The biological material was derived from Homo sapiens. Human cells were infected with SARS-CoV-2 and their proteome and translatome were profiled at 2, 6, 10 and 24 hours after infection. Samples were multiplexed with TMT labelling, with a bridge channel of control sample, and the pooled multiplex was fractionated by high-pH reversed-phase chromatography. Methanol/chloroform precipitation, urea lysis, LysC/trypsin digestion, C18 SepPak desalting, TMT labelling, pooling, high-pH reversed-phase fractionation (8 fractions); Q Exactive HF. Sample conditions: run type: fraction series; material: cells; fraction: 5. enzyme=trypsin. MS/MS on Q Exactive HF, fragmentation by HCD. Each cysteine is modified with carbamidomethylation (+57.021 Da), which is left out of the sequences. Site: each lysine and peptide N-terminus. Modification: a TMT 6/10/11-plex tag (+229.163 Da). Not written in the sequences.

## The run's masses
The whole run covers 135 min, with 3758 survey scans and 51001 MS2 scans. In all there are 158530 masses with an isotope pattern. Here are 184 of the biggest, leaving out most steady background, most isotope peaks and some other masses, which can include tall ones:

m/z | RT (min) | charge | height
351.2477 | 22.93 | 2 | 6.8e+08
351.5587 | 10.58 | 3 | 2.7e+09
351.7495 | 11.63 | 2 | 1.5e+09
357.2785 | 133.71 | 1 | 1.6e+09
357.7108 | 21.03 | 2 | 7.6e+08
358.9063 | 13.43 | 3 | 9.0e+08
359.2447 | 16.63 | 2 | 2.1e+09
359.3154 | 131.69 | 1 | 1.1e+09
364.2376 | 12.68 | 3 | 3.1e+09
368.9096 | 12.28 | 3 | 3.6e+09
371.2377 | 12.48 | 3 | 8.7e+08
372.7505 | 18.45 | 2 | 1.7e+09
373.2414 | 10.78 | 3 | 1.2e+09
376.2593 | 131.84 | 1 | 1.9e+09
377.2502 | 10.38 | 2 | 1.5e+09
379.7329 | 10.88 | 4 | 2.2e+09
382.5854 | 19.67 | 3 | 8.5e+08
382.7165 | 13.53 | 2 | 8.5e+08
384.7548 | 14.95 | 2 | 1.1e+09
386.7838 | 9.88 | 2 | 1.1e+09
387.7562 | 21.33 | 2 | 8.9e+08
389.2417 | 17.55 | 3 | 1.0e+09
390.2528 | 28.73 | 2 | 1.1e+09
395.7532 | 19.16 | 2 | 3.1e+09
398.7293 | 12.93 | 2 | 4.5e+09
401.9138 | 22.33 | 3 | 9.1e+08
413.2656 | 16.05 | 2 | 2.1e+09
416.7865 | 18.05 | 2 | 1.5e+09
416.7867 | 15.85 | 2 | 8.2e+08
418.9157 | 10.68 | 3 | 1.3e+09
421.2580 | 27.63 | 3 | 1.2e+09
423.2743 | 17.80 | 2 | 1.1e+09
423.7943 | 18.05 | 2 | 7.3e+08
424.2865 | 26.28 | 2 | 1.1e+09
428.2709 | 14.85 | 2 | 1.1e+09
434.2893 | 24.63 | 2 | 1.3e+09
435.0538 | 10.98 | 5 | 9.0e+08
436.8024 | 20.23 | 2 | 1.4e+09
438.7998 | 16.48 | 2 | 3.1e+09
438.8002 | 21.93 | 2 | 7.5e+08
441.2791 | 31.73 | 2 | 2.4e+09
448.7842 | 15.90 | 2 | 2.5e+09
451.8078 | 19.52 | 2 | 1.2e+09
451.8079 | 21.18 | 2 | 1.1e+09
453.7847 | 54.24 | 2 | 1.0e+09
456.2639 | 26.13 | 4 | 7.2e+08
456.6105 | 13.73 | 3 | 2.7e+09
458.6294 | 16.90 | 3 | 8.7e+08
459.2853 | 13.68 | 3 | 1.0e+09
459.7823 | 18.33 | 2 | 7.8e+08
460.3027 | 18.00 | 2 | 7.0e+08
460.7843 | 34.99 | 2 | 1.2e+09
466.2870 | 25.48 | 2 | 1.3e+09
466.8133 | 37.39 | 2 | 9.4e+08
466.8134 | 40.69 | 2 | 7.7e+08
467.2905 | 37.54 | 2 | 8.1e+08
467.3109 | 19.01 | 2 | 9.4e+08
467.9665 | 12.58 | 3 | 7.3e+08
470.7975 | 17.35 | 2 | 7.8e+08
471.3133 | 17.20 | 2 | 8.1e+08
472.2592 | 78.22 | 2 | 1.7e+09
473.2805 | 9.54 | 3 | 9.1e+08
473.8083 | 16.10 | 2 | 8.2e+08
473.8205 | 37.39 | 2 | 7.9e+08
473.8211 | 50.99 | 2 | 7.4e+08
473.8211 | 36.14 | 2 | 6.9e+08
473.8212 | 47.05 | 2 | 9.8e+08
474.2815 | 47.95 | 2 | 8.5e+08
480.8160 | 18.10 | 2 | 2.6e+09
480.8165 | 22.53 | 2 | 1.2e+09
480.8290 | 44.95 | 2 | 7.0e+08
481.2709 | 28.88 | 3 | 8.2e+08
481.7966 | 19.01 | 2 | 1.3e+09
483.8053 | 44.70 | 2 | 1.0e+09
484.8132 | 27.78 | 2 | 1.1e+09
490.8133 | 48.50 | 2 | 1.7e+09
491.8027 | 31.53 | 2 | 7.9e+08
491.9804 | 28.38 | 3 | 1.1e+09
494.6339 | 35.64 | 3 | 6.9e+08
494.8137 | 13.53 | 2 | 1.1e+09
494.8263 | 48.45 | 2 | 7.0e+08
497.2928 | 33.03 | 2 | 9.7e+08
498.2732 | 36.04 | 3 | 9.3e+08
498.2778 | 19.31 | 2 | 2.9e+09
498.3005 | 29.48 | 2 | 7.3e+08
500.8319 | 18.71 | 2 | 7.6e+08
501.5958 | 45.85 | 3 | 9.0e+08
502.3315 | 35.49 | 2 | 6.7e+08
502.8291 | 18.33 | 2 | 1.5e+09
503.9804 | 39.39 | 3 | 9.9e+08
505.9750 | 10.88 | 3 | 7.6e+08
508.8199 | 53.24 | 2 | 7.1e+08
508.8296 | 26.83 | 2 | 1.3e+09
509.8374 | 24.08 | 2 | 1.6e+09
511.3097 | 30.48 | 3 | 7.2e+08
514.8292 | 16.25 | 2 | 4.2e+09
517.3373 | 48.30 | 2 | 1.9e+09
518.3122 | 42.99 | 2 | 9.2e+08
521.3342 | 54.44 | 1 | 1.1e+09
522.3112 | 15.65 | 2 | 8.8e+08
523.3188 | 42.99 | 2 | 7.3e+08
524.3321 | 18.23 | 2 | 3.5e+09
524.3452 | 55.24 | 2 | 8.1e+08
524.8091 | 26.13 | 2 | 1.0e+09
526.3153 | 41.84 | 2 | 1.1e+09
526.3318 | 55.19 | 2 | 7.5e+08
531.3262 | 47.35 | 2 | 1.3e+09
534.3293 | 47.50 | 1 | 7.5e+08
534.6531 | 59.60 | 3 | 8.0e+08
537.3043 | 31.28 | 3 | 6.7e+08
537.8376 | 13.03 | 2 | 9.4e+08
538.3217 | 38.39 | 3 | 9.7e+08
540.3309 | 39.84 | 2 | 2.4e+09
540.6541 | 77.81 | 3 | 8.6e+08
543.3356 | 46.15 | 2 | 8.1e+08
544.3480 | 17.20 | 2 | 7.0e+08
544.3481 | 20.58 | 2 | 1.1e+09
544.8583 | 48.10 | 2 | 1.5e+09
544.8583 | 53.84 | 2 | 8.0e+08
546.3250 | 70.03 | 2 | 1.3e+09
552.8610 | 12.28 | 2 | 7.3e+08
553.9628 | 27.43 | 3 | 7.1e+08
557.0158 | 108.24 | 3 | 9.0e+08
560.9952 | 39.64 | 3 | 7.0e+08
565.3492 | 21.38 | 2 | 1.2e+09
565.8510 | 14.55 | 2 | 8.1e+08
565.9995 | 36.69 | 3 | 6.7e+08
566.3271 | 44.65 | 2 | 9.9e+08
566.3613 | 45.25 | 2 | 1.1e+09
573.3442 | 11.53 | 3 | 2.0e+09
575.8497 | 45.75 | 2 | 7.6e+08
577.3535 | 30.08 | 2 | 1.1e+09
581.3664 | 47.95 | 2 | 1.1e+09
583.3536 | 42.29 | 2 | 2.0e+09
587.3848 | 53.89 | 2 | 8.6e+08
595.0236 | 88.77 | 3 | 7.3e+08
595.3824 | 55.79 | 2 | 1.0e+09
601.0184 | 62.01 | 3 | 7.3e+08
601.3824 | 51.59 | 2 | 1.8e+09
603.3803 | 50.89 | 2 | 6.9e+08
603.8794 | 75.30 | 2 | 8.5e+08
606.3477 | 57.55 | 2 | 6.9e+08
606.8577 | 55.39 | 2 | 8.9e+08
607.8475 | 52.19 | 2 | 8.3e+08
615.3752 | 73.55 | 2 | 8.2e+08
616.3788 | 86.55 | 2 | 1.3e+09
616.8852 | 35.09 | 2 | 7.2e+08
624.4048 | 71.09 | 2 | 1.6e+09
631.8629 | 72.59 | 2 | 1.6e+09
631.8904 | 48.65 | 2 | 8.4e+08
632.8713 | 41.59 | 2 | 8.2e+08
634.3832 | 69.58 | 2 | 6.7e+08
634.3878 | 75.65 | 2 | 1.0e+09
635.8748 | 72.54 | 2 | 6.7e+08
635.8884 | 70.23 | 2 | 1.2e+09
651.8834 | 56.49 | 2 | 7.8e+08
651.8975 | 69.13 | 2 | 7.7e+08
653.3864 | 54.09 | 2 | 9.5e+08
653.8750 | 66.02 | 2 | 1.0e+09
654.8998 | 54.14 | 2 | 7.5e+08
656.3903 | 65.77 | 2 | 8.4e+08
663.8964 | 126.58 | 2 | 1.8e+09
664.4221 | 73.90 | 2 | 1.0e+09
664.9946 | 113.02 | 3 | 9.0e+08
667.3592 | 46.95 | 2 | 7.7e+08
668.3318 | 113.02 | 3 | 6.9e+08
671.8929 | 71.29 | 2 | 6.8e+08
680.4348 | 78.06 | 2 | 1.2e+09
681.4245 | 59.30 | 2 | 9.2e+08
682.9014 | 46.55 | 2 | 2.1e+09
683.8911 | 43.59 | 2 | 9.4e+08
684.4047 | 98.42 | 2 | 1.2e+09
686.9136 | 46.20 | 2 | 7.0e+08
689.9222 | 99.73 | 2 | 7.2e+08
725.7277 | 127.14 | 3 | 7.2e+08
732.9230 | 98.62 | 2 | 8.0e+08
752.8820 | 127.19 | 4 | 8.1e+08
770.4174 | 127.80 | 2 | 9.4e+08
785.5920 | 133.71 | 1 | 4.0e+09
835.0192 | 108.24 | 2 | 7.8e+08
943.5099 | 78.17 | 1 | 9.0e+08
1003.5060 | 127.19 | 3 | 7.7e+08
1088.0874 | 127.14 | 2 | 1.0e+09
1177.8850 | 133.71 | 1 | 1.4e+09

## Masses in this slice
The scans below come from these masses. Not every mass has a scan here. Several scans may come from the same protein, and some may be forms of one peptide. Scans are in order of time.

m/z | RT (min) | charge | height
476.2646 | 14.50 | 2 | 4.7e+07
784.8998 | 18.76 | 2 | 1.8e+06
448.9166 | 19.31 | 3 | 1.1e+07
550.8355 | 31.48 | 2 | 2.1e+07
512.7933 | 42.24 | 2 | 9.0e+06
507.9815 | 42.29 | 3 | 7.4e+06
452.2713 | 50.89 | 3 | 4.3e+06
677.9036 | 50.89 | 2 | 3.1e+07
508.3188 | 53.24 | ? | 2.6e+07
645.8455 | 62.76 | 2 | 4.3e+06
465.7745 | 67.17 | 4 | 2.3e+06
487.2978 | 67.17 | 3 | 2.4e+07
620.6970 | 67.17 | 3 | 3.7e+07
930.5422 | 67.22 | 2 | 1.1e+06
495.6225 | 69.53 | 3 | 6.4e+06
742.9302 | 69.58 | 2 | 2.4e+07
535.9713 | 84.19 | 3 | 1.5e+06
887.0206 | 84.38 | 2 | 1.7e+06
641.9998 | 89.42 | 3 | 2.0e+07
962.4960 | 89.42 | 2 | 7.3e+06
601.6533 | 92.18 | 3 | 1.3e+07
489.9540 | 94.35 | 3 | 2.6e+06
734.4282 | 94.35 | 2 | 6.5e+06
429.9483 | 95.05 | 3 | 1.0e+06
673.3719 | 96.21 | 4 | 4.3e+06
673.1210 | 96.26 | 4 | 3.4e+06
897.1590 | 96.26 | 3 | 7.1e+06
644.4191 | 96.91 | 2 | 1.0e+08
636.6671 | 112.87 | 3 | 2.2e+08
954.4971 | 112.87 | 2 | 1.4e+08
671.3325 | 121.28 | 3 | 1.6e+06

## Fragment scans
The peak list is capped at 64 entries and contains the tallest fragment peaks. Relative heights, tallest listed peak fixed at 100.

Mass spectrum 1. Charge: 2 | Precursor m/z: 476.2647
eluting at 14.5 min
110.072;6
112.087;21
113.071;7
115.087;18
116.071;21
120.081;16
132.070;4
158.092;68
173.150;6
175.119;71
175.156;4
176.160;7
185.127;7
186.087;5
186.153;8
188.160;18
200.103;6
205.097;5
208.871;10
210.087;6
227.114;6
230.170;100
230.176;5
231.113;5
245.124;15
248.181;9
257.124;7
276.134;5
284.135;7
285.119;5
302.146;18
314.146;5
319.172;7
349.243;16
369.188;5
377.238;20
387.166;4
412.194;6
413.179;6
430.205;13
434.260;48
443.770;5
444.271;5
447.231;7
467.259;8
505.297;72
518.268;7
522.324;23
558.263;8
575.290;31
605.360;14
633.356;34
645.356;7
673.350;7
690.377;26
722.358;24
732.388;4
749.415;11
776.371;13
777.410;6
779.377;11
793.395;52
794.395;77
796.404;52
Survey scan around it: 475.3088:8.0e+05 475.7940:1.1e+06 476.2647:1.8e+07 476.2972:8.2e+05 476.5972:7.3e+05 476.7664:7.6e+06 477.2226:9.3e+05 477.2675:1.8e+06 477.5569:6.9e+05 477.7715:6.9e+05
Plausible peptides:
1. FGAQGSR - 99%
Source protein: N-acetylgalactosamine kinase (GALK2, Q01415)
Peak labels: 112.087 imm. R-NH3; 120.081 imm. F; 158.092 y1-NH3+; 175.119 y1+; 186.087 QG internal; 200.103 AQ internal; 230.170 cleaved tag; 245.124 y2-NH3+; 257.124 GAQ internal; 302.146 y3-NH3+; 314.146 GAQG internal; 319.172 y3+; 349.243 a1+; 377.238 b1+; 430.205 y4-NH3+; 434.260 b2+; 447.231 y4+; 467.259 p-H2O++; 505.297 b3+; 518.268 y5+; 558.263 y6-NH3+; 575.290 y6+; 605.360 a4+; 633.356 b4+; 673.350 b5-NH3+; 690.377 b5+; 749.415 a6+; 777.410 b6+

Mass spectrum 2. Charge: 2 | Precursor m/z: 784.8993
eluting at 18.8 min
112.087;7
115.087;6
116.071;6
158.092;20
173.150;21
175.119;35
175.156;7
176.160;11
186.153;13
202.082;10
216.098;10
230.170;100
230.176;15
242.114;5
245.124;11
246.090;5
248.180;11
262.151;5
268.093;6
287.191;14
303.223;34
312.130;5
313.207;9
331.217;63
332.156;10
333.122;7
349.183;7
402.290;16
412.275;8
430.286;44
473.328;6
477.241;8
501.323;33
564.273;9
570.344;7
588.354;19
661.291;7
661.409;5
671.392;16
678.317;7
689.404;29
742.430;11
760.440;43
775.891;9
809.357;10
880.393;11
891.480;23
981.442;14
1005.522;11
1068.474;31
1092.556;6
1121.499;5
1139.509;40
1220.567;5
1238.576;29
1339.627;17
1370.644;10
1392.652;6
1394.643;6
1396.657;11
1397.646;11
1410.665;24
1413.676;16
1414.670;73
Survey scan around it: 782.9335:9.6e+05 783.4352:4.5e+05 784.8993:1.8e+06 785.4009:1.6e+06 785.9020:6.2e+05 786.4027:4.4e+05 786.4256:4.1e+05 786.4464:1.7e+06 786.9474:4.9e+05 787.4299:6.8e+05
Plausible peptides:
1. TVASTAMNSQSSR - 99%
Source protein: Chromosome-associated kinesin KIF4A (KIF4A, O95239) (or a close relative)
Peak labels: 112.087 imm. R-NH3; 158.092 y1-NH3+; 175.119 y1+; 202.082 NS internal; 216.098 SQ internal; 230.170 cleaved tag; 245.124 y2-NH3+; 246.090 MN internal; 262.151 y2+; 303.223 a1+; 331.217 b1+; 332.156 y3-NH3+; 333.122 MNS internal; 349.183 y3+; 402.290 a2+; 412.275 b2-H2O+; 430.286 b2+; 473.328 a3+; 477.241 y4+; 501.323 b3+; 564.273 y5+; 570.344 b4-H2O+; 588.354 b4+; 661.291 y6-NH3+; 661.409 a5+; 671.392 b5-H2O+; 678.317 y6+; 689.404 b5+; 742.430 b6-H2O+; 760.440 b6+; 775.891 p-H2O++; 809.357 y7+; 880.393 y8+; 891.480 b7+; 981.442 y9+; 1005.522 b8+; 1068.474 y10+; 1092.556 b9+; 1121.499 y11-H2O+; 1139.509 y11+; 1220.567 y12-H2O+; 1238.576 y12+

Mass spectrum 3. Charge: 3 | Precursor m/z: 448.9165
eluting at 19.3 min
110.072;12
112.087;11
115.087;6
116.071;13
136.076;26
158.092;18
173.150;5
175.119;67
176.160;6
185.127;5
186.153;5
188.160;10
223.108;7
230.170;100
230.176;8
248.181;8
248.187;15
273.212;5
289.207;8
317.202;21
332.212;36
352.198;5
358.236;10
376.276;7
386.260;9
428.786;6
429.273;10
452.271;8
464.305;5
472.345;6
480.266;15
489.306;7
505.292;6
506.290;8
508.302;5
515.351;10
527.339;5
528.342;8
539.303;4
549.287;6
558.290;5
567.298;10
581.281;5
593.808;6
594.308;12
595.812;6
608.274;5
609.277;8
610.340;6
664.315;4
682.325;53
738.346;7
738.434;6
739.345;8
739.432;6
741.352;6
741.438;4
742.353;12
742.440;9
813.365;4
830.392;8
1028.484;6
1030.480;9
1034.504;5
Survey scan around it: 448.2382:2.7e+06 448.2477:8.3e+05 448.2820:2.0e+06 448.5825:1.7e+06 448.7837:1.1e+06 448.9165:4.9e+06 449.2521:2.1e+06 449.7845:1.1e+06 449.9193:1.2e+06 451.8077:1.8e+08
Plausible peptides:
1. SYSDMKR - 99%
Source protein: Serine/arginine-rich splicing factor 6 (SRSF6, Q13247) (or a close relative)
Peak labels: 112.087 imm. R-NH3; 136.076 imm. Y; 158.092 y1-NH3+; 175.119 y1+; 230.170 cleaved tag; 289.207 a1+; 317.202 b1+; 332.212 y3++; 452.271 a2+; 480.266 b2+; 515.351 y2-NH3+; 539.303 a3+; 549.287 b3-H2O+; 567.298 b3+; 664.315 b4-H2O+; 682.325 b4+; 813.365 b5+

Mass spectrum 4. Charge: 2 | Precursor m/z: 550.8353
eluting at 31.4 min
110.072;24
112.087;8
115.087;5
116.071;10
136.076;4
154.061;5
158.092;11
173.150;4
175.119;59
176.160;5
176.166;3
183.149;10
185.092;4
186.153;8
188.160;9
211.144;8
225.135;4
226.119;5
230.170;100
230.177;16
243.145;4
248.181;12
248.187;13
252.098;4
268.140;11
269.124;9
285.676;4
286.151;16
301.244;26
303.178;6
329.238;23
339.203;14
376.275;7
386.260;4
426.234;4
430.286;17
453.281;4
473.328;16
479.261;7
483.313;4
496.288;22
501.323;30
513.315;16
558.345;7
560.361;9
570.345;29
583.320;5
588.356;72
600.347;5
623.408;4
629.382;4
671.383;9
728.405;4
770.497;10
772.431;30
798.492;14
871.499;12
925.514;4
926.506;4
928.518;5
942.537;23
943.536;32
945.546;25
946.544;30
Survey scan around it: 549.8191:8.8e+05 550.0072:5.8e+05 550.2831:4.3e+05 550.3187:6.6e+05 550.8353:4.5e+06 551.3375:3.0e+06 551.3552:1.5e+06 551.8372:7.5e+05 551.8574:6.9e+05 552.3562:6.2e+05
Plausible peptides:
1. VTASPLQR - 99%
Source protein: Peroxisomal 2,4-dienoyl-CoA reductase [(3E)-enoyl-CoA-producing] (DECR2, Q9NUI1)
Peak labels: 112.087 imm. R-NH3; 158.092 y1-NH3+; 175.119 y1+; 183.149 PL-CO internal; 185.092 SP internal; 211.144 PL internal; 230.170 cleaved tag; 286.151 y2-NH3+; 301.244 a1+; 303.178 y2+; 329.238 b1+; 339.203 PLQ internal; 426.234 SPLQ internal; 430.286 b2+; 473.328 a3+; 483.313 b3-H2O+; 496.288 y4-NH3+; 501.323 b3+; 513.315 y4+; 560.361 a4+; 570.345 b4-H2O+; 583.320 y5-NH3+; 588.356 b4+; 600.347 y5+; 671.383 y6+; 770.497 a6+; 772.431 y7+; 798.492 b6+

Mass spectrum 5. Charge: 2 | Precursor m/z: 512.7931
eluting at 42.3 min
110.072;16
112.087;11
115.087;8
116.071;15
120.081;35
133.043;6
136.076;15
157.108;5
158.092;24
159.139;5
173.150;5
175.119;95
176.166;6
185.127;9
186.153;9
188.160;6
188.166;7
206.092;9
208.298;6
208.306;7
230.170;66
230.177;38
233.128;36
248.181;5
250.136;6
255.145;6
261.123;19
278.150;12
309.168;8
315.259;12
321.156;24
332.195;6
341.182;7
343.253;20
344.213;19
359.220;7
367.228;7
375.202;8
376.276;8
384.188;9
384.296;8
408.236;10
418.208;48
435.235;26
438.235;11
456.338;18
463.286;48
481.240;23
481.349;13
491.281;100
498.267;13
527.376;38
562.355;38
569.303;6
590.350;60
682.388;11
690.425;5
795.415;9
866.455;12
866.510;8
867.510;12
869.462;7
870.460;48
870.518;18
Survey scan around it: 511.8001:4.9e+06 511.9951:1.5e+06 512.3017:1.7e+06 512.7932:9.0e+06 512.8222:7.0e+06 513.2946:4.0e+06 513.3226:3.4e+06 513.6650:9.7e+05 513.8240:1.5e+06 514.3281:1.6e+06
Plausible peptides:
1. GGFVPYR - 75%
2. something else - 25%
Source protein: Chromosome-associated kinesin KIF4A (KIF4A, O95239), if the peptide is right
Peak labels: 112.087 imm. R-NH3; 120.081 imm. F; 136.076 imm. Y; 157.108 y1-H2O+; 158.092 y1-NH3+; 175.119 y1+; 230.170 cleaved tag; 233.128 PY-CO internal; 261.123 PY internal; 321.156 y2-NH3+; 344.213 b2+; 418.208 y3-NH3+; 435.235 y3+; 463.286 a3+; 491.281 b3+; 562.355 a4+; 590.350 b4+
Probably mixed in: IIAPPER (2+, m/z 512.82): 456.338 b2+; 498.267 y4+; 527.376 b3+; 569.303 y5+; 682.388 y6+

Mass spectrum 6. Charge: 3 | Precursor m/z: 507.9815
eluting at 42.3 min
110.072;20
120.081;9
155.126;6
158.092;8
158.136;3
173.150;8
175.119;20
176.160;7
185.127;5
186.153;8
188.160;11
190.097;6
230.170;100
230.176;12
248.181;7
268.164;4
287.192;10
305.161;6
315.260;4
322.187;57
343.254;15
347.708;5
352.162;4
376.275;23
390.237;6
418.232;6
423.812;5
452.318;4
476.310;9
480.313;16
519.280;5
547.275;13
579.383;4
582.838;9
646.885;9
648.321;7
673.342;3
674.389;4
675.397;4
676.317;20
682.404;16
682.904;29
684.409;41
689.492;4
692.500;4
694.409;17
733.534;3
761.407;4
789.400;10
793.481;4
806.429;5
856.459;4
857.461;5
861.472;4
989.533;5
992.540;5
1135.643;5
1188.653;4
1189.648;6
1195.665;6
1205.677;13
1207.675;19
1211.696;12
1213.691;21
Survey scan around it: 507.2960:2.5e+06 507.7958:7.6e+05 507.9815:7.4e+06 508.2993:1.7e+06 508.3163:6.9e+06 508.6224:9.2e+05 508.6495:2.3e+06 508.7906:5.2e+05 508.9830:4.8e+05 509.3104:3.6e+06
Plausible peptides:
1. GMEELKK - 90%
Source protein: Transcription elongation regulator 1 (TCERG1, O14776)
Peak labels: 230.170 cleaved tag; 287.192 b1+; 376.275 y1+; 390.237 a2+; 418.232 b2+; 423.812 y3++; 519.280 a3+; 547.275 b3+; 648.321 a4+; 676.317 b4+; 733.534 y2+; 761.407 a5+; 789.400 b5+

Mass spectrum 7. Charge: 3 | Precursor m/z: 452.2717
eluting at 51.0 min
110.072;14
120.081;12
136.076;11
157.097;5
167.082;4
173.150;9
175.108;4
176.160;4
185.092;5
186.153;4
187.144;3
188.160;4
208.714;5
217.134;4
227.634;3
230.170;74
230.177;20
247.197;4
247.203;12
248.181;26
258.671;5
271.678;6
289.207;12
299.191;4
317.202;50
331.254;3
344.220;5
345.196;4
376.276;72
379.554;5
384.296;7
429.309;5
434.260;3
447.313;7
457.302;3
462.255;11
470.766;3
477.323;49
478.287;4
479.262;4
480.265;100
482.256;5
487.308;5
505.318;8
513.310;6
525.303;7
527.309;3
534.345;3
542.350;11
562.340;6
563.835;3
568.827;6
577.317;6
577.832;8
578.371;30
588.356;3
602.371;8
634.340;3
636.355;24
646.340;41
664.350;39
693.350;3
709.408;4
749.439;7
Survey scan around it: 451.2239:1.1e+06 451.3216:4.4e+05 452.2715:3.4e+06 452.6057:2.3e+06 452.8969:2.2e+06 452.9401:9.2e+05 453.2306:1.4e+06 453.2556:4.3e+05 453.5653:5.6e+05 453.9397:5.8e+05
Plausible peptides:
1. SYPSLTTK - 99%
Source protein: 116 kDa U5 small nuclear ribonucleoprotein component (EFTUD2, Q15029)
Peak labels: 136.076 imm. Y; 157.097 PS-CO internal; 167.082 PS-H2O internal; 185.092 PS internal; 230.170 cleaved tag; 289.207 a1+; 317.202 b1+; 376.276 y1+; 462.255 b2-H2O+; 477.323 y2+; 480.265 b2+; 577.317 b3+; 578.371 y3+; 636.355 a4+; 646.340 b4-H2O+; 664.350 b4+

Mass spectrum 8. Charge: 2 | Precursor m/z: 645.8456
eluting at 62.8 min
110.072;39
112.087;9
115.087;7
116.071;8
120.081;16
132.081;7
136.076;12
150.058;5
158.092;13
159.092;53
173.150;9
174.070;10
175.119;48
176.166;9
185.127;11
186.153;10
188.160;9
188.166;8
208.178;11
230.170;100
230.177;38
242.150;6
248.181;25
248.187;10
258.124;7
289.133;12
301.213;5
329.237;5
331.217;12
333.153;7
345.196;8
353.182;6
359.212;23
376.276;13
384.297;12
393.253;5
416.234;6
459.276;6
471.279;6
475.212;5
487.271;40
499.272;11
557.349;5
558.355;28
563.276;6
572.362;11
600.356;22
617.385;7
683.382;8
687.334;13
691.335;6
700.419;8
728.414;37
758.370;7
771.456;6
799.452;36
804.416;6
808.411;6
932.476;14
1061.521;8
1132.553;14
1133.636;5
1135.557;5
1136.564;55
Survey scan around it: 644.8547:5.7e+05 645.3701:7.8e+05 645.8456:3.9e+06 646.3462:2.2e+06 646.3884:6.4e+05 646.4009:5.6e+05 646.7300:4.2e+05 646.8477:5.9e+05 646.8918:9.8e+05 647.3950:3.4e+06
Plausible peptides:
1. EQIQAWMR - 99%
Source protein: Ubiquitin conjugation factor E4 B (UBE4B, O95155)
Peak labels: 112.087 imm. R-NH3; 158.092 y1-NH3+; 159.092 imm. W; 175.119 y1+; 230.170 cleaved tag; 289.133 y2-NH3+; 331.217 a1+; 359.212 b1+; 459.276 a2+; 475.212 y3-NH3+; 487.271 b2+; 563.276 y4+; 572.362 a3+; 600.356 b3+; 691.335 y5+; 700.419 a4+; 728.414 b4+; 771.456 a5+; 799.452 b5+; 804.416 y6+; 932.476 y7+

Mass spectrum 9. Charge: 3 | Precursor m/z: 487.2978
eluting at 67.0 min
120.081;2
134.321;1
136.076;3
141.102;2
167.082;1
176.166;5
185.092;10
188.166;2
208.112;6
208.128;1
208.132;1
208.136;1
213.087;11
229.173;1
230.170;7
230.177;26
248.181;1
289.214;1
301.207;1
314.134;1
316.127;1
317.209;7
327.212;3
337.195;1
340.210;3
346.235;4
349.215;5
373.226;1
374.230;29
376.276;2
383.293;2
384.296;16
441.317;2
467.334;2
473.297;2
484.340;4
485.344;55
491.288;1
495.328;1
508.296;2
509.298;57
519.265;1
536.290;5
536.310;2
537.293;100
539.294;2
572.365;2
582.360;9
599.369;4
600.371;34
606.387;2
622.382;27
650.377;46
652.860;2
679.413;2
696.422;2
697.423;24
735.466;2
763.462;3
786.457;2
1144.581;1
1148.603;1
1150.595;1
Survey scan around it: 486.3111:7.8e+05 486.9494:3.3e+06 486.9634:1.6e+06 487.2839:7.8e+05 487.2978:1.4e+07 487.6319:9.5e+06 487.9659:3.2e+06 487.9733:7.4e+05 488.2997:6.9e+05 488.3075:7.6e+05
Plausible peptides: unidentified

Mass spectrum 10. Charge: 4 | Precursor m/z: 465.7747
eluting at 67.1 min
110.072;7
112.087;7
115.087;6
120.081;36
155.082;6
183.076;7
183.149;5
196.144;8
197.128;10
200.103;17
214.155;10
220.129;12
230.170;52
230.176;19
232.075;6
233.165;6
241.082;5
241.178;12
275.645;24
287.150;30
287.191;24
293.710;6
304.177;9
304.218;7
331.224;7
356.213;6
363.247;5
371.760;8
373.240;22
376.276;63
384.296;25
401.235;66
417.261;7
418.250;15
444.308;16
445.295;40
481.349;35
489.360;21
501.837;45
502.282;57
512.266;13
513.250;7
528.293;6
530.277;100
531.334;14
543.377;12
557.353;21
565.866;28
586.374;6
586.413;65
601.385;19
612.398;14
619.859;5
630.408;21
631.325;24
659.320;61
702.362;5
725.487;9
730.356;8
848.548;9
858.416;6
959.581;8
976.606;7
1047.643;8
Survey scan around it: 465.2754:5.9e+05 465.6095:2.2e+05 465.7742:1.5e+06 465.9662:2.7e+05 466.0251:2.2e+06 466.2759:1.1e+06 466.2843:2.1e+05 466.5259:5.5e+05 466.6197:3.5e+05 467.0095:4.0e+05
Plausible peptides:
1. GNEEAQIFRPLK - 99%
Source protein: 116 kDa U5 small nuclear ribonucleoprotein component (EFTUD2, Q15029)
Peak labels: 112.087 imm. R-NH3; 120.081 imm. F; 200.103 AQ internal; 230.170 cleaved tag; 287.191 b1+; 293.710 y3++; 304.177 FR internal; 363.247 y4-NH3++; 371.760 y4++; 373.240 a2+; 376.276 y1+; 401.235 b2+; 417.261 IFR internal; 445.295 y5++; 489.360 y2+; 501.837 y6++; 502.282 a3+; 512.266 b3-H2O+; 513.250 b3-NH3+; 530.277 b3+; 557.353 y7-NH3++; 565.866 y7++; 586.413 y3+; 601.385 y8++; 631.325 a4+; 659.320 b4+; 702.362 a5+; 725.487 y4-NH3+; 730.356 b5+; 858.416 b6+

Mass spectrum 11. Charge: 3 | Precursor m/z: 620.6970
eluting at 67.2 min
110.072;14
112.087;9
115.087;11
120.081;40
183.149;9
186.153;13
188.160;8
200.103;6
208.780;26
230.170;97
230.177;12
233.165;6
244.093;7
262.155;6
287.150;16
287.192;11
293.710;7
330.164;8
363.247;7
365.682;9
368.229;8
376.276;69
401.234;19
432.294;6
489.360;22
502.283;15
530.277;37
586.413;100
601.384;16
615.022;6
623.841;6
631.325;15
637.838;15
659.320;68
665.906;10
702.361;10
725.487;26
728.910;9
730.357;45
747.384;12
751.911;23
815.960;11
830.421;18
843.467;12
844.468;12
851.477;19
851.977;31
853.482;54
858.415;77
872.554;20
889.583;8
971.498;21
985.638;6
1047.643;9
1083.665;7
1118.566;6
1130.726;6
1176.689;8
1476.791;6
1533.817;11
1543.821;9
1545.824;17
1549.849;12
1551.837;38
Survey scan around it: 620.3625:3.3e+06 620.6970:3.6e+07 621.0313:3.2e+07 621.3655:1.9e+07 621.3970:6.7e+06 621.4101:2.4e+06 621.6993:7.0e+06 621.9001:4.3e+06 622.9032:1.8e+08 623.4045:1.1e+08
The same neutral mass as scan 10, in a different charge state and at about the same time. The peaks in common include scan 10's b4+, b5+, b6+, y1+, y2+, y3+, y3++ and y8++.
Plausible peptides:
1. GNEEAQIFRPLK - 99%
Source protein: 116 kDa U5 small nuclear ribonucleoprotein component (EFTUD2, Q15029)
Peak labels: 112.087 imm. R-NH3; 120.081 imm. F; 200.103 AQ internal; 230.170 cleaved tag; 244.093 NE internal; 287.192 b1+; 293.710 y3++; 363.247 y4-NH3++; 376.276 y1+; 401.234 b2+; 489.360 y2+; 502.283 a3+; 530.277 b3+; 586.413 y3+; 601.384 y8++; 615.022 p-NH3+++; 631.325 a4+; 637.838 b9++; 659.320 b4+; 665.906 y9++; 702.361 a5+; 725.487 y4-NH3+; 730.357 b5+; 830.421 a6+; 858.415 b6+; 872.554 y5-NH3+; 889.583 y5+; 971.498 b7+; 985.638 y6-NH3+; 1118.566 b8+; 1130.726 y7+

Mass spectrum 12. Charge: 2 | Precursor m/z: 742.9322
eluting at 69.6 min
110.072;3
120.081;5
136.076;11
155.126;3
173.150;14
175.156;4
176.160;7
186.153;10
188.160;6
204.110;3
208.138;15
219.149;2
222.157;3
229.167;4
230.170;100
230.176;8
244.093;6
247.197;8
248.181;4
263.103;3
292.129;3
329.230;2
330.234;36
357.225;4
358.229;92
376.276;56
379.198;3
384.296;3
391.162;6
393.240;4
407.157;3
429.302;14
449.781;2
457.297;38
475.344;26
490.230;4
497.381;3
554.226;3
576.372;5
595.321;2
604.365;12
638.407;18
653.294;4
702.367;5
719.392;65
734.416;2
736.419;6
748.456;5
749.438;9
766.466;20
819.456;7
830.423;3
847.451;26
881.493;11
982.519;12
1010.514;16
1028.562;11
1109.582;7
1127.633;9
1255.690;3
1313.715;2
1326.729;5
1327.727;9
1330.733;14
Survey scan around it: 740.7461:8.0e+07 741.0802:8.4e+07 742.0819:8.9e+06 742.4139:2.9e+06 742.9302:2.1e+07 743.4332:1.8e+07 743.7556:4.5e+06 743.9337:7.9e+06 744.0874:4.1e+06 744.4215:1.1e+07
Plausible peptides:
1. QVFDQYVK - 99%
Source protein: Transcription elongation regulator 1 (TCERG1, O14776)
Peak labels: 120.081 imm. F; 136.076 imm. Y; 230.170 cleaved tag; 244.093 DQ internal; 263.103 FD internal; 292.129 QY internal; 330.234 a1+; 358.229 b1+; 376.276 y1+; 391.162 FDQ internal; 407.157 DQY internal; 429.302 a2+; 457.297 b2+; 475.344 y2+; 490.230 VFDQ internal; 554.226 FDQY internal; 576.372 a3+; 604.365 b3+; 638.407 y3+; 702.367 b4-NH3+; 719.392 b4+; 734.416 p-NH3++; 748.456 y4-H2O+; 749.438 y4-NH3+; 766.466 y4+; 819.456 a5+; 830.423 b5-NH3+; 847.451 b5+; 881.493 y5+; 982.519 a6+; 1010.514 b6+; 1028.562 y6+; 1109.582 b7+; 1127.633 y7+

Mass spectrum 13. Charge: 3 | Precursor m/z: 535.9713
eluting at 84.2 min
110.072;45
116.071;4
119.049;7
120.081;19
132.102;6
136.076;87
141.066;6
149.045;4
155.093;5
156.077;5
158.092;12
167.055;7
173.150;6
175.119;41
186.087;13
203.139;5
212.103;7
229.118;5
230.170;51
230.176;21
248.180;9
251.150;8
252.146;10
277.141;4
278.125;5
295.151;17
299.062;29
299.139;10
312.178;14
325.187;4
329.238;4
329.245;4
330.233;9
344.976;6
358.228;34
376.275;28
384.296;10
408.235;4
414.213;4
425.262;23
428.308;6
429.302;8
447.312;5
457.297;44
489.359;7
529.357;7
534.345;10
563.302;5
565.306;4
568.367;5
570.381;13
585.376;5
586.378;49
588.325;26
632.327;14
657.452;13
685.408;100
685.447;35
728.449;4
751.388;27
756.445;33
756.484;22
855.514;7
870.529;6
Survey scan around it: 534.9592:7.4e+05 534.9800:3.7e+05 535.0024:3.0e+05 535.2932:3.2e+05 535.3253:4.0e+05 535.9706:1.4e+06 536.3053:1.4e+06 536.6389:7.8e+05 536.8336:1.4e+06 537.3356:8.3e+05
Plausible peptides:
1. QVLDAVYYLHR - 99%
Source protein: Calcium/calmodulin-dependent protein kinase type 1D (CAMK1D, Q8IU85)
Peak labels: 110.072 imm. H; 136.076 imm. Y; 158.092 y1-NH3+; 175.119 y1+; 229.118 LD internal; 230.170 cleaved tag; 251.150 LH internal; 295.151 y2-NH3+; 312.178 y2+; 330.233 a1+; 358.228 b1+; 408.235 y3-NH3+; 414.213 YLH internal; 425.262 y3+; 429.302 a2+; 457.297 b2+; 570.381 b3+; 588.325 y4+; 685.408 b4+; 728.449 a5+; 751.388 y5+; 756.445 b5+; 855.514 b6+

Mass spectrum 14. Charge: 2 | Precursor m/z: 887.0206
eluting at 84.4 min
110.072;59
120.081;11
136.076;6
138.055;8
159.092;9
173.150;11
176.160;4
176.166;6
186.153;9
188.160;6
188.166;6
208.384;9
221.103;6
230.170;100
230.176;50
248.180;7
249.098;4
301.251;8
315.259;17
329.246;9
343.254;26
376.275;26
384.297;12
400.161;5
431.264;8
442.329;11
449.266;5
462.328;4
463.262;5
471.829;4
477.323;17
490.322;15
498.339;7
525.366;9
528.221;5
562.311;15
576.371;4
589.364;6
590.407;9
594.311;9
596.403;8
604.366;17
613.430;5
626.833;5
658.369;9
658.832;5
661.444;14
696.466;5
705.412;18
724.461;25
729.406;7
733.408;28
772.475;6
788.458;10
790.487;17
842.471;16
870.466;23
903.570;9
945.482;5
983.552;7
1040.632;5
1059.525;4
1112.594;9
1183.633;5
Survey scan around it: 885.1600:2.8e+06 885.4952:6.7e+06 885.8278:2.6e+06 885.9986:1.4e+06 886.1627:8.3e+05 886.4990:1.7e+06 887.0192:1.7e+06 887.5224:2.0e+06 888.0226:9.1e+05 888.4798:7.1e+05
Plausible peptides:
1. LFNEHIEALTK - 99%
Source protein: Transcription elongation regulator 1 (TCERG1, O14776)
Peak labels: 110.072 imm. H; 120.081 imm. F; 230.170 cleaved tag; 315.259 a1+; 343.254 b1+; 376.275 y1+; 462.328 a2+; 477.323 y2+; 490.322 b2+; 528.221 FNEH internal; 576.371 a3+; 590.407 y3+; 604.366 b3+; 661.444 y4+; 705.412 a4+; 733.408 b4+; 772.475 y5-H2O+; 790.487 y5+; 842.471 a5+; 870.466 b5+; 903.570 y6+; 983.552 b6+; 1040.632 y7+; 1112.594 b7+; 1183.633 b8+

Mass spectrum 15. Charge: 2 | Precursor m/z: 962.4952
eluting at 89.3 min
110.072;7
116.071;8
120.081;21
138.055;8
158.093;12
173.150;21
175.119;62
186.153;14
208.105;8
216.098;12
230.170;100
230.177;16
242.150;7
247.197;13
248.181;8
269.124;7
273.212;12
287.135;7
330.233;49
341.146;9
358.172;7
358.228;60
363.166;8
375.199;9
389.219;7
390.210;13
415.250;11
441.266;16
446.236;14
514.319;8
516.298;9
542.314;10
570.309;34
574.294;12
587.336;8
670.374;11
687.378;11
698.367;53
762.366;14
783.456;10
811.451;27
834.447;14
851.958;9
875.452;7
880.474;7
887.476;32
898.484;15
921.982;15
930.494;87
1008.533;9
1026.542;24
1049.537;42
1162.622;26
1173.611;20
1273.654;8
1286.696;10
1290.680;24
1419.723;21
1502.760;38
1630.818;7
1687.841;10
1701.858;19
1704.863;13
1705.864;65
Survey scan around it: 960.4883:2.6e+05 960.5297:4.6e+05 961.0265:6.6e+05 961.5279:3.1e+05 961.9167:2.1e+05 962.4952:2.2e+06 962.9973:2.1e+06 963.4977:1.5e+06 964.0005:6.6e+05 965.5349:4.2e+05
Plausible peptides:
1. QM[+15.9949]EQISQFLQAAER - 99%
Source protein: Transgelin-2 (TAGLN2, P37802)
Peak labels: 120.081 imm. F; 158.093 y1-NH3+; 175.119 y1+; 230.170 cleaved tag; 287.135 y2-NH3+; 330.233 a1+; 358.172 y3-NH3+; 358.228 b1+; 363.166 SQF internal; 375.199 y3+; 389.219 QFL internal; 441.266 b2-CH4SO+; 446.236 y4+; 570.309 b3-CH4SO+; 574.294 y5+; 687.378 y6+; 698.367 b4-CH4SO+; 762.366 b4+; 811.451 b5-CH4SO+; 834.447 y7+; 875.452 b5+; 898.484 b6-CH4SO+; 930.494 p-CH4SO++; 1026.542 b7-CH4SO+; 1049.537 y9+; 1162.622 y10+; 1173.611 b8-CH4SO+; 1273.654 y11-NH3+; 1286.696 b9-CH4SO+; 1290.680 y11+; 1419.723 y12+; 1502.760 y13-CH4SO+

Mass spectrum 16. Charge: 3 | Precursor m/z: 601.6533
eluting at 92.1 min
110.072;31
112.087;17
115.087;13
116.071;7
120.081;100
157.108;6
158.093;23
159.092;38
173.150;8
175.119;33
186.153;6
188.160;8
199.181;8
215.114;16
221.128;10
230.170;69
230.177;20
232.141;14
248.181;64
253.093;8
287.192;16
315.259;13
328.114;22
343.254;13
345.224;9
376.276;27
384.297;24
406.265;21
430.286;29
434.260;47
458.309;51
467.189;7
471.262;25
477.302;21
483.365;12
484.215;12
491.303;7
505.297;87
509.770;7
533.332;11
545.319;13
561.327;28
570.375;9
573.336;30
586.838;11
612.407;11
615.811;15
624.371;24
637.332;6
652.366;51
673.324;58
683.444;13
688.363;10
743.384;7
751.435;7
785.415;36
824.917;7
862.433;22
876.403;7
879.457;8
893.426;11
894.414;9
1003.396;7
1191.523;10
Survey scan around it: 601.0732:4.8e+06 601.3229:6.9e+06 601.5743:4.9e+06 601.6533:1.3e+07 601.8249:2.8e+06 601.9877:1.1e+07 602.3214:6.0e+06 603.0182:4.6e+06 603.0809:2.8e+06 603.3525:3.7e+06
Plausible peptides:
1. LSMWDRPDDLIGR - 99%
Source protein: Transcription elongation regulator 1 (TCERG1, O14776)
Peak labels: 112.087 imm. R-NH3; 157.108 y1-H2O+; 158.093 y1-NH3+; 159.092 imm. W; 175.119 y1+; 215.114 y2-NH3+; 230.170 cleaved tag; 232.141 y2+; 315.259 a1+; 328.114 PDD internal; 343.254 b1+; 345.224 y3+; 430.286 b2+; 458.309 y4+; 471.262 y8++; 484.215 DRPD internal; 509.770 b6++; 533.332 a3+; 561.327 b3+; 573.336 y5+; 615.811 b8++; 673.324 b9++; 688.363 y6+; 785.415 y7+; 862.433 b5+

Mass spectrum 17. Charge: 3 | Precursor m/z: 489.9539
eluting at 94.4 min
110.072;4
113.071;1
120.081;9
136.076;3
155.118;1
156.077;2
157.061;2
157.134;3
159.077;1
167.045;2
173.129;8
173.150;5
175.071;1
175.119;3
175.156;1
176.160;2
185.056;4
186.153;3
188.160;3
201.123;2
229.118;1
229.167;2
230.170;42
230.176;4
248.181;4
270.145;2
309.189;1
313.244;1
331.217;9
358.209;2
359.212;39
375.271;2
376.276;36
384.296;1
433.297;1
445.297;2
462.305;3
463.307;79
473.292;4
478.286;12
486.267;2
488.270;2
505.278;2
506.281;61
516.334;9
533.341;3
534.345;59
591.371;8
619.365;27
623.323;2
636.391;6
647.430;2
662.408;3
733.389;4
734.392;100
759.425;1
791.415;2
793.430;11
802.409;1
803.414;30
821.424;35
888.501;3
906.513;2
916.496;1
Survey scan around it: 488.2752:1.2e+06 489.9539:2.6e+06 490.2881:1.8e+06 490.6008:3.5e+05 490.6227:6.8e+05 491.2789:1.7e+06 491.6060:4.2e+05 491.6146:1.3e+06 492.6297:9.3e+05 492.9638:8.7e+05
Plausible peptides:
1. EFLDSLASK - 99%
Source protein: Transcriptional regulator QRICH1 (QRICH1, Q2TAL8)
Peak labels: 120.081 imm. F; 159.077 AS internal; 173.129 SL-CO internal; 201.123 SL internal; 229.118 LD internal; 230.170 cleaved tag; 331.217 a1+; 359.212 b1+; 376.276 y1+; 445.297 y2-H2O+; 463.307 y2+; 478.286 a2+; 488.270 b2-H2O+; 506.281 b2+; 516.334 y3-H2O+; 534.345 y3+; 591.371 a3+; 619.365 b3+; 647.430 y4+; 734.392 b4+; 793.430 a5+; 803.414 b5-H2O+; 821.424 b5+; 916.496 b6-H2O+

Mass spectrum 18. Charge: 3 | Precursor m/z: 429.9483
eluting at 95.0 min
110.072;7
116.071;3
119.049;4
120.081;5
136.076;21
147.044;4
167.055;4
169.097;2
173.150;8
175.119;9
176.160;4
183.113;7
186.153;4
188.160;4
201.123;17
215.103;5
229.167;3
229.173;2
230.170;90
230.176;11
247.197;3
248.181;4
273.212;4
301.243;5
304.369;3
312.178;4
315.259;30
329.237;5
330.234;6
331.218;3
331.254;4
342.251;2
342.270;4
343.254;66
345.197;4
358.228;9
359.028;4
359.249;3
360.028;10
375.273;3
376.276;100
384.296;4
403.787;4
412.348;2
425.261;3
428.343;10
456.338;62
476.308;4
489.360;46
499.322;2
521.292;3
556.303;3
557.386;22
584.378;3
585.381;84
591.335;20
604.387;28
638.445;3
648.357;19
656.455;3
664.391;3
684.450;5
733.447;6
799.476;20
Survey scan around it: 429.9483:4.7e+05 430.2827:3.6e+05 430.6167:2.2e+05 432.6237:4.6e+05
Plausible peptides:
1. ILEVDLK - 50%
2. LLEVDLK - 50%
Source protein: Serine/arginine-rich splicing factor 6 (SRSF6, Q13247) (or a close relative)
Peak labels, assuming the first: 215.103 VD internal; 230.170 cleaved tag; 315.259 a1+; 343.254 b1+; 359.249 y1-NH3+; 376.276 y1+; 428.343 a2+; 456.338 b2+; 489.360 y2+; 557.386 a3+; 585.381 b3+; 604.387 y3+; 656.455 a4+; 684.450 b4+; 799.476 b5+

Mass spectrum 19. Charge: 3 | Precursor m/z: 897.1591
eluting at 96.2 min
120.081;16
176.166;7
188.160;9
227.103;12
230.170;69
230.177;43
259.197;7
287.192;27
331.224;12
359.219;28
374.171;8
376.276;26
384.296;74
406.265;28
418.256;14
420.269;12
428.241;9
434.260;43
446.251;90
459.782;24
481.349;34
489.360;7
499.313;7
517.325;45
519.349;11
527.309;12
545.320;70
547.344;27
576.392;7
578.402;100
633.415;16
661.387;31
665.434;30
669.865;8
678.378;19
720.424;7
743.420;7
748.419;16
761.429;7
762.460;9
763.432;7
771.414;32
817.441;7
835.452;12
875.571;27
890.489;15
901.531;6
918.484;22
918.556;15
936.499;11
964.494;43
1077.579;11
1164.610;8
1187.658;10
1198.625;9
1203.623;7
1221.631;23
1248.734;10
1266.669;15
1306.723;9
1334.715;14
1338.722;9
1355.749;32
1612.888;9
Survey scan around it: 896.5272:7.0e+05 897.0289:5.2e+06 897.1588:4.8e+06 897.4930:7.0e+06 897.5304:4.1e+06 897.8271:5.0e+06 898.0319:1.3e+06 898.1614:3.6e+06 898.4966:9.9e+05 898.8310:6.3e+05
Plausible peptides:
1. GFLNSSELSGLPAGPDREGSLK - 99%
Source protein: Elongation factor Ts, mitochondrial (TSFM, P43897)
Peak labels: 120.081 imm. F; 230.170 cleaved tag; 259.197 a1+; 287.192 b1+; 376.276 y1+; 406.265 a2+; 434.260 b2+; 459.782 y6++; 489.360 y2+; 519.349 a3+; 547.344 b3+; 576.392 y3+; 633.415 y4+; 661.387 b4+; 669.865 y11-NH3++; 678.378 y11++; 720.424 a5+; 748.419 b5+; 762.460 y5+; 763.432 y13++; 817.441 b6-H2O+; 835.452 b6+; 901.531 y6-NH3+; 918.556 y6+; 936.499 a7+; 964.494 b7+; 1077.579 b8+; 1164.610 b9+; 1187.658 y9+; 1203.623 b10-H2O+; 1221.631 b10+; 1306.723 a11+; 1334.715 b11+; 1338.722 y11-NH3+; 1355.749 y11+; 1612.888 y14+

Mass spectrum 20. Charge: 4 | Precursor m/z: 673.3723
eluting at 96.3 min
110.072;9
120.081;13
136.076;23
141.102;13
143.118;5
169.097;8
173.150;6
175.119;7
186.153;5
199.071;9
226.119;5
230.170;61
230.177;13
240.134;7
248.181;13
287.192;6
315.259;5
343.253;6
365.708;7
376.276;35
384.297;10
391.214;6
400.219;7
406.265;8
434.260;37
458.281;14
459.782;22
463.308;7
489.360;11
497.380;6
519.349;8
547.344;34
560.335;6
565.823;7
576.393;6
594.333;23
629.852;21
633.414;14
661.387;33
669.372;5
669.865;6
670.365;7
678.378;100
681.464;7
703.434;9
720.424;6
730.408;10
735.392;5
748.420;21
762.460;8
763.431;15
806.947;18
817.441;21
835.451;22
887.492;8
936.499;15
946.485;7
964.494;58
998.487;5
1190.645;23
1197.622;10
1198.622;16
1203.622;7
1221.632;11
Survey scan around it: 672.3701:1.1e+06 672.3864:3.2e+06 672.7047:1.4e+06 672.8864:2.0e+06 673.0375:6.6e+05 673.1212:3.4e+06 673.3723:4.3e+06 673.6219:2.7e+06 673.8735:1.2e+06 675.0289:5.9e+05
Plausible peptides:
1. GFLNSSELSGLPAGPDREGSLK selected as M+1 - 99%
Source protein: Elongation factor Ts, mitochondrial (TSFM, P43897)
Peak labels: 120.081 imm. F; 141.102 PA-CO internal; 169.097 PA internal; 226.119 PAG internal; 230.170 cleaved tag; 287.192 b1+; 376.276 y1+; 406.265 a2+; 434.260 b2+; 459.782 y6++; 489.360 y2+; 519.349 a3+; 547.344 b3+; 565.823 y8++; 576.393 y3+; 594.333 y9++; 629.852 y10++; 633.414 y4+; 661.387 b4+; 669.372 y11-H2O++; 669.865 y11-NH3++; 670.365 y11-NH3++ isotope; 678.378 y11++; 720.424 a5+; 730.408 b5-H2O+; 748.420 b5+; 762.460 y5+; 763.431 y13++; 806.947 y14++; 817.441 b6-H2O+; 835.451 b6+; 936.499 a7+; 946.485 b7-H2O+; 964.494 b7+; 1203.622 b10-H2O+; 1221.632 b10+

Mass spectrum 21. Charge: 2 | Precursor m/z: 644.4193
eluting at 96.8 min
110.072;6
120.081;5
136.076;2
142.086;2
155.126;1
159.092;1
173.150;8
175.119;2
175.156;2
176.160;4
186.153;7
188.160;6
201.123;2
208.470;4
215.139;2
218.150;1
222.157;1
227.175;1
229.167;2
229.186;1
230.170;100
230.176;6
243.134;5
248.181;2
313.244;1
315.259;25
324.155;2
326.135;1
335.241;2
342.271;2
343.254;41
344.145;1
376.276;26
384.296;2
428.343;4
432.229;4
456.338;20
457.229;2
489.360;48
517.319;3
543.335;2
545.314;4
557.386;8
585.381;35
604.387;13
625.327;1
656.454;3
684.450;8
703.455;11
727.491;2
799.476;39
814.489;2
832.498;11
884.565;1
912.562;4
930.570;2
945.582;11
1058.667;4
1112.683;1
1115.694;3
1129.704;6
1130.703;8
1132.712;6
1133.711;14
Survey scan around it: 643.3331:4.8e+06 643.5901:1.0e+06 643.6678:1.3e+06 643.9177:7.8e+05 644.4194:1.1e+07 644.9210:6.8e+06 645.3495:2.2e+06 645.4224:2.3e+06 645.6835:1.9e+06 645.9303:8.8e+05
Plausible peptides:
1. ILEVDLK - 50%
2. LLEVDLK - 50%
Source protein: Serine/arginine-rich splicing factor 6 (SRSF6, Q13247) (or a close relative)
Peak labels, assuming the first: 215.139 LE-CO internal; 230.170 cleaved tag; 243.134 LE internal; 315.259 a1+; 326.135 EVD-H2O internal; 343.254 b1+; 344.145 EVD internal; 376.276 y1+; 428.343 a2+; 456.338 b2+; 457.229 LEVD internal; 489.360 y2+; 557.386 a3+; 585.381 b3+; 604.387 y3+; 656.454 a4+; 684.450 b4+; 703.455 y4+; 799.476 b5+; 814.489 y5-H2O+; 832.498 y5+; 884.565 a6+; 912.562 b6+; 945.582 y6+

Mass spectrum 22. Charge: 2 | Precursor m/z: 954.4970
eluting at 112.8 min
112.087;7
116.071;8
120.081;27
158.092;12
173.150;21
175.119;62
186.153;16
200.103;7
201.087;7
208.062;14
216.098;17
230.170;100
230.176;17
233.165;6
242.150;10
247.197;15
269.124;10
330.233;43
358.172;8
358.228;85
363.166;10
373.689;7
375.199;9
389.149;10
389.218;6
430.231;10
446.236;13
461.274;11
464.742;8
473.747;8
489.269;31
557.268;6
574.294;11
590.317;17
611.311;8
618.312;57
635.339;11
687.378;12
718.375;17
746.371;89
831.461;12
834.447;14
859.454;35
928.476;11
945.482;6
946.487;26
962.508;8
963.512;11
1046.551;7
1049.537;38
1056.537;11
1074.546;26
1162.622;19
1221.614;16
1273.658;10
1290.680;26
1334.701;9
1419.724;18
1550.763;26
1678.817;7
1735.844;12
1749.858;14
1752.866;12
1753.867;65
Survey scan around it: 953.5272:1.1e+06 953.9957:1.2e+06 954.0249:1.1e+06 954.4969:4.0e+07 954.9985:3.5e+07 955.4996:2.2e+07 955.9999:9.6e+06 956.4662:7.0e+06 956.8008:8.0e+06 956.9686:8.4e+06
Relative to scan 15, the neutral mass is about 16.00 Da lighter. Shared peaks include that scan's y4+, y5+, y6+, y7+, y9+, y10+, y11+ and y12+. Shifted by that mass: that scan's b4+ to 746.371, b5+ to 859.454.
Plausible peptides:
1. QMEQISQFLQAAER - 99%
Source protein: Transgelin-2 (TAGLN2, P37802)
Peak labels: 112.087 imm. R-NH3; 120.081 imm. F; 158.092 y1-NH3+; 175.119 y1+; 200.103 QA internal; 201.087 AE internal; 216.098 SQ internal; 230.170 cleaved tag; 242.150 QI internal; 330.233 a1+; 358.172 y3-NH3+; 358.228 b1+; 363.166 SQF internal; 375.199 y3+; 389.149 MEQ internal; 389.218 QFL internal; 446.236 y4+; 461.274 a2+; 489.269 b2+; 557.268 y5-NH3+; 574.294 y5+; 590.317 a3+; 618.312 b3+; 687.378 y6+; 718.375 a4+; 746.371 b4+; 831.461 a5+; 834.447 y7+; 859.454 b5+; 928.476 b6-H2O+; 946.487 b6+; 962.508 y8+; 1046.551 a7+; 1049.537 y9+; 1056.537 b7-H2O+; 1074.546 b7+; 1162.622 y10+; 1221.614 b8+; 1273.658 y11-NH3+; 1290.680 y11+; 1334.701 b9+; 1419.724 y12+; 1550.763 y13+

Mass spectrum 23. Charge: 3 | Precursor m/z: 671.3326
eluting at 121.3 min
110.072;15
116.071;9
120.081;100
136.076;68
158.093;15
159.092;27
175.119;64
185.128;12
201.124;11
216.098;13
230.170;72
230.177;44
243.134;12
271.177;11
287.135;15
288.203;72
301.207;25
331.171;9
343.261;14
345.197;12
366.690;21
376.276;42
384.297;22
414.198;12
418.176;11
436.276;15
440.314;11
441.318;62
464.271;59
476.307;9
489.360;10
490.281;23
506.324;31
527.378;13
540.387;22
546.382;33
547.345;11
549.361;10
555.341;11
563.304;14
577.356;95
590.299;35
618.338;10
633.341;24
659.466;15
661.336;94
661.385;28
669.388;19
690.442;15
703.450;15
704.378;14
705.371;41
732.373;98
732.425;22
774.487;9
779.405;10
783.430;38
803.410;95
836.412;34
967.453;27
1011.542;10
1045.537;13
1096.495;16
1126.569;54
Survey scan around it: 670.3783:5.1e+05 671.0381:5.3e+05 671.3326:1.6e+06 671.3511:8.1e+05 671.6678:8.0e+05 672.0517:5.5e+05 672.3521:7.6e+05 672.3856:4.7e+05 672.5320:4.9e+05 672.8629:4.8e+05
Plausible peptides:
1. DTSGAAALEMMSQAMIR - 99%
Source protein: RNA polymerase II-associated factor 1 homolog (PAF1, Q8N7H5)
Peak labels: 158.093 y1-NH3+; 175.119 y1+; 216.098 SGA internal; 230.170 cleaved tag; 271.177 y2-NH3+; 287.135 SQA internal; 288.203 y2+; 345.197 b1+; 418.176 MSQA internal; 490.281 y4+; 590.299 b4+; 618.338 y5+; 633.341 a5+; 661.336 b5+; 704.378 a6+; 705.371 y6+; 732.373 b6+; 803.410 b7+; 836.412 y7+; 967.453 y8+; 1045.537 b9+; 1096.495 y9+

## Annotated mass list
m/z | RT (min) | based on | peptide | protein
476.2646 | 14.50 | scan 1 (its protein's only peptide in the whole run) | FGAQGSR | GALK2 (rests on one peptide)
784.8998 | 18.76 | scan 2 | TVASTAMNSQSSR | KIF4A (or a close relative)
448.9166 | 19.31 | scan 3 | SYSDMKR | SRSF6 (or a close relative)
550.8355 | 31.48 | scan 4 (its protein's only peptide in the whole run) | VTASPLQR | DECR2 (rests on one peptide)
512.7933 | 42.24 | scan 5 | GGFVPYR (uncertain) | KIF4A, if the peptide is right
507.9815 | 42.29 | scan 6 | GMEELKK | TCERG1
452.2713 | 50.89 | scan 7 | SYPSLTTK | EFTUD2
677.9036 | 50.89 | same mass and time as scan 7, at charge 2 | SYPSLTTK | EFTUD2
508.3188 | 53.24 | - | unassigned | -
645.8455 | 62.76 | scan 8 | EQIQAWMR | UBE4B
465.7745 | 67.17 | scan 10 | GNEEAQIFRPLK | EFTUD2
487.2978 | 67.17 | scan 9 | unassigned | -
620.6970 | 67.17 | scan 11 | GNEEAQIFRPLK | EFTUD2
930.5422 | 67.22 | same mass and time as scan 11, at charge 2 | GNEEAQIFRPLK | EFTUD2
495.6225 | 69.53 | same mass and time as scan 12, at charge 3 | QVFDQYVK | TCERG1
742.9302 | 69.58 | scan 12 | QVFDQYVK | TCERG1
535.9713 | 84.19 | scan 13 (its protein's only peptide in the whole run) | QVLDAVYYLHR | CAMK1D (rests on one peptide)
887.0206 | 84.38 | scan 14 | LFNEHIEALTK | TCERG1
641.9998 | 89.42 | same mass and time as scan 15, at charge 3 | QM[+15.9949]EQISQFLQAAER | TAGLN2
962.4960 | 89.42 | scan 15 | QM[+15.9949]EQISQFLQAAER | TAGLN2
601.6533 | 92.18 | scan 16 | LSMWDRPDDLIGR | TCERG1
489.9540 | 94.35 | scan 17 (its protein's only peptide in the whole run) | EFLDSLASK | QRICH1 (rests on one peptide)
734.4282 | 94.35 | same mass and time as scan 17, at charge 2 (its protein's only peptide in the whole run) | EFLDSLASK | QRICH1 (rests on one peptide)
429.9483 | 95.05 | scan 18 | ILEVDLK (I or L uncertain) | SRSF6 (or a close relative)
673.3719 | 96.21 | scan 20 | GFLNSSELSGLPAGPDREGSLK selected as M+1 | TSFM
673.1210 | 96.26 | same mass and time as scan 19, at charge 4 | GFLNSSELSGLPAGPDREGSLK | TSFM
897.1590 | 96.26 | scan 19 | GFLNSSELSGLPAGPDREGSLK | TSFM
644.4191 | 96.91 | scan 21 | ILEVDLK (I or L uncertain) | SRSF6 (or a close relative)
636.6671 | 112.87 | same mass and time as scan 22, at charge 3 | QMEQISQFLQAAER | TAGLN2
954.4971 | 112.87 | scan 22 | QMEQISQFLQAAER | TAGLN2
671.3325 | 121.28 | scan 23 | DTSGAAALEMMSQAMIR | PAF1

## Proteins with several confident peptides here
- Scans 3, 18 and 21: 2 peptides of Serine/arginine-rich splicing factor 6 (SRSF6, Q13247). These scans cover residues 28-34 and 155-161 of its 344 residues. Each could also come from a close relative.
- Scans 6, 12, 14 and 16: 4 peptides of Transcription elongation regulator 1 (TCERG1, O14776). These scans cover residues 553-565, 580-586, 704-711 and 945-955 of its 1098 residues.
- Scans 7, 10 and 11: 2 peptides of 116 kDa U5 small nuclear ribonucleoprotein component (EFTUD2, Q15029). These scans cover residues 570-581 and 613-620 of its 972 residues.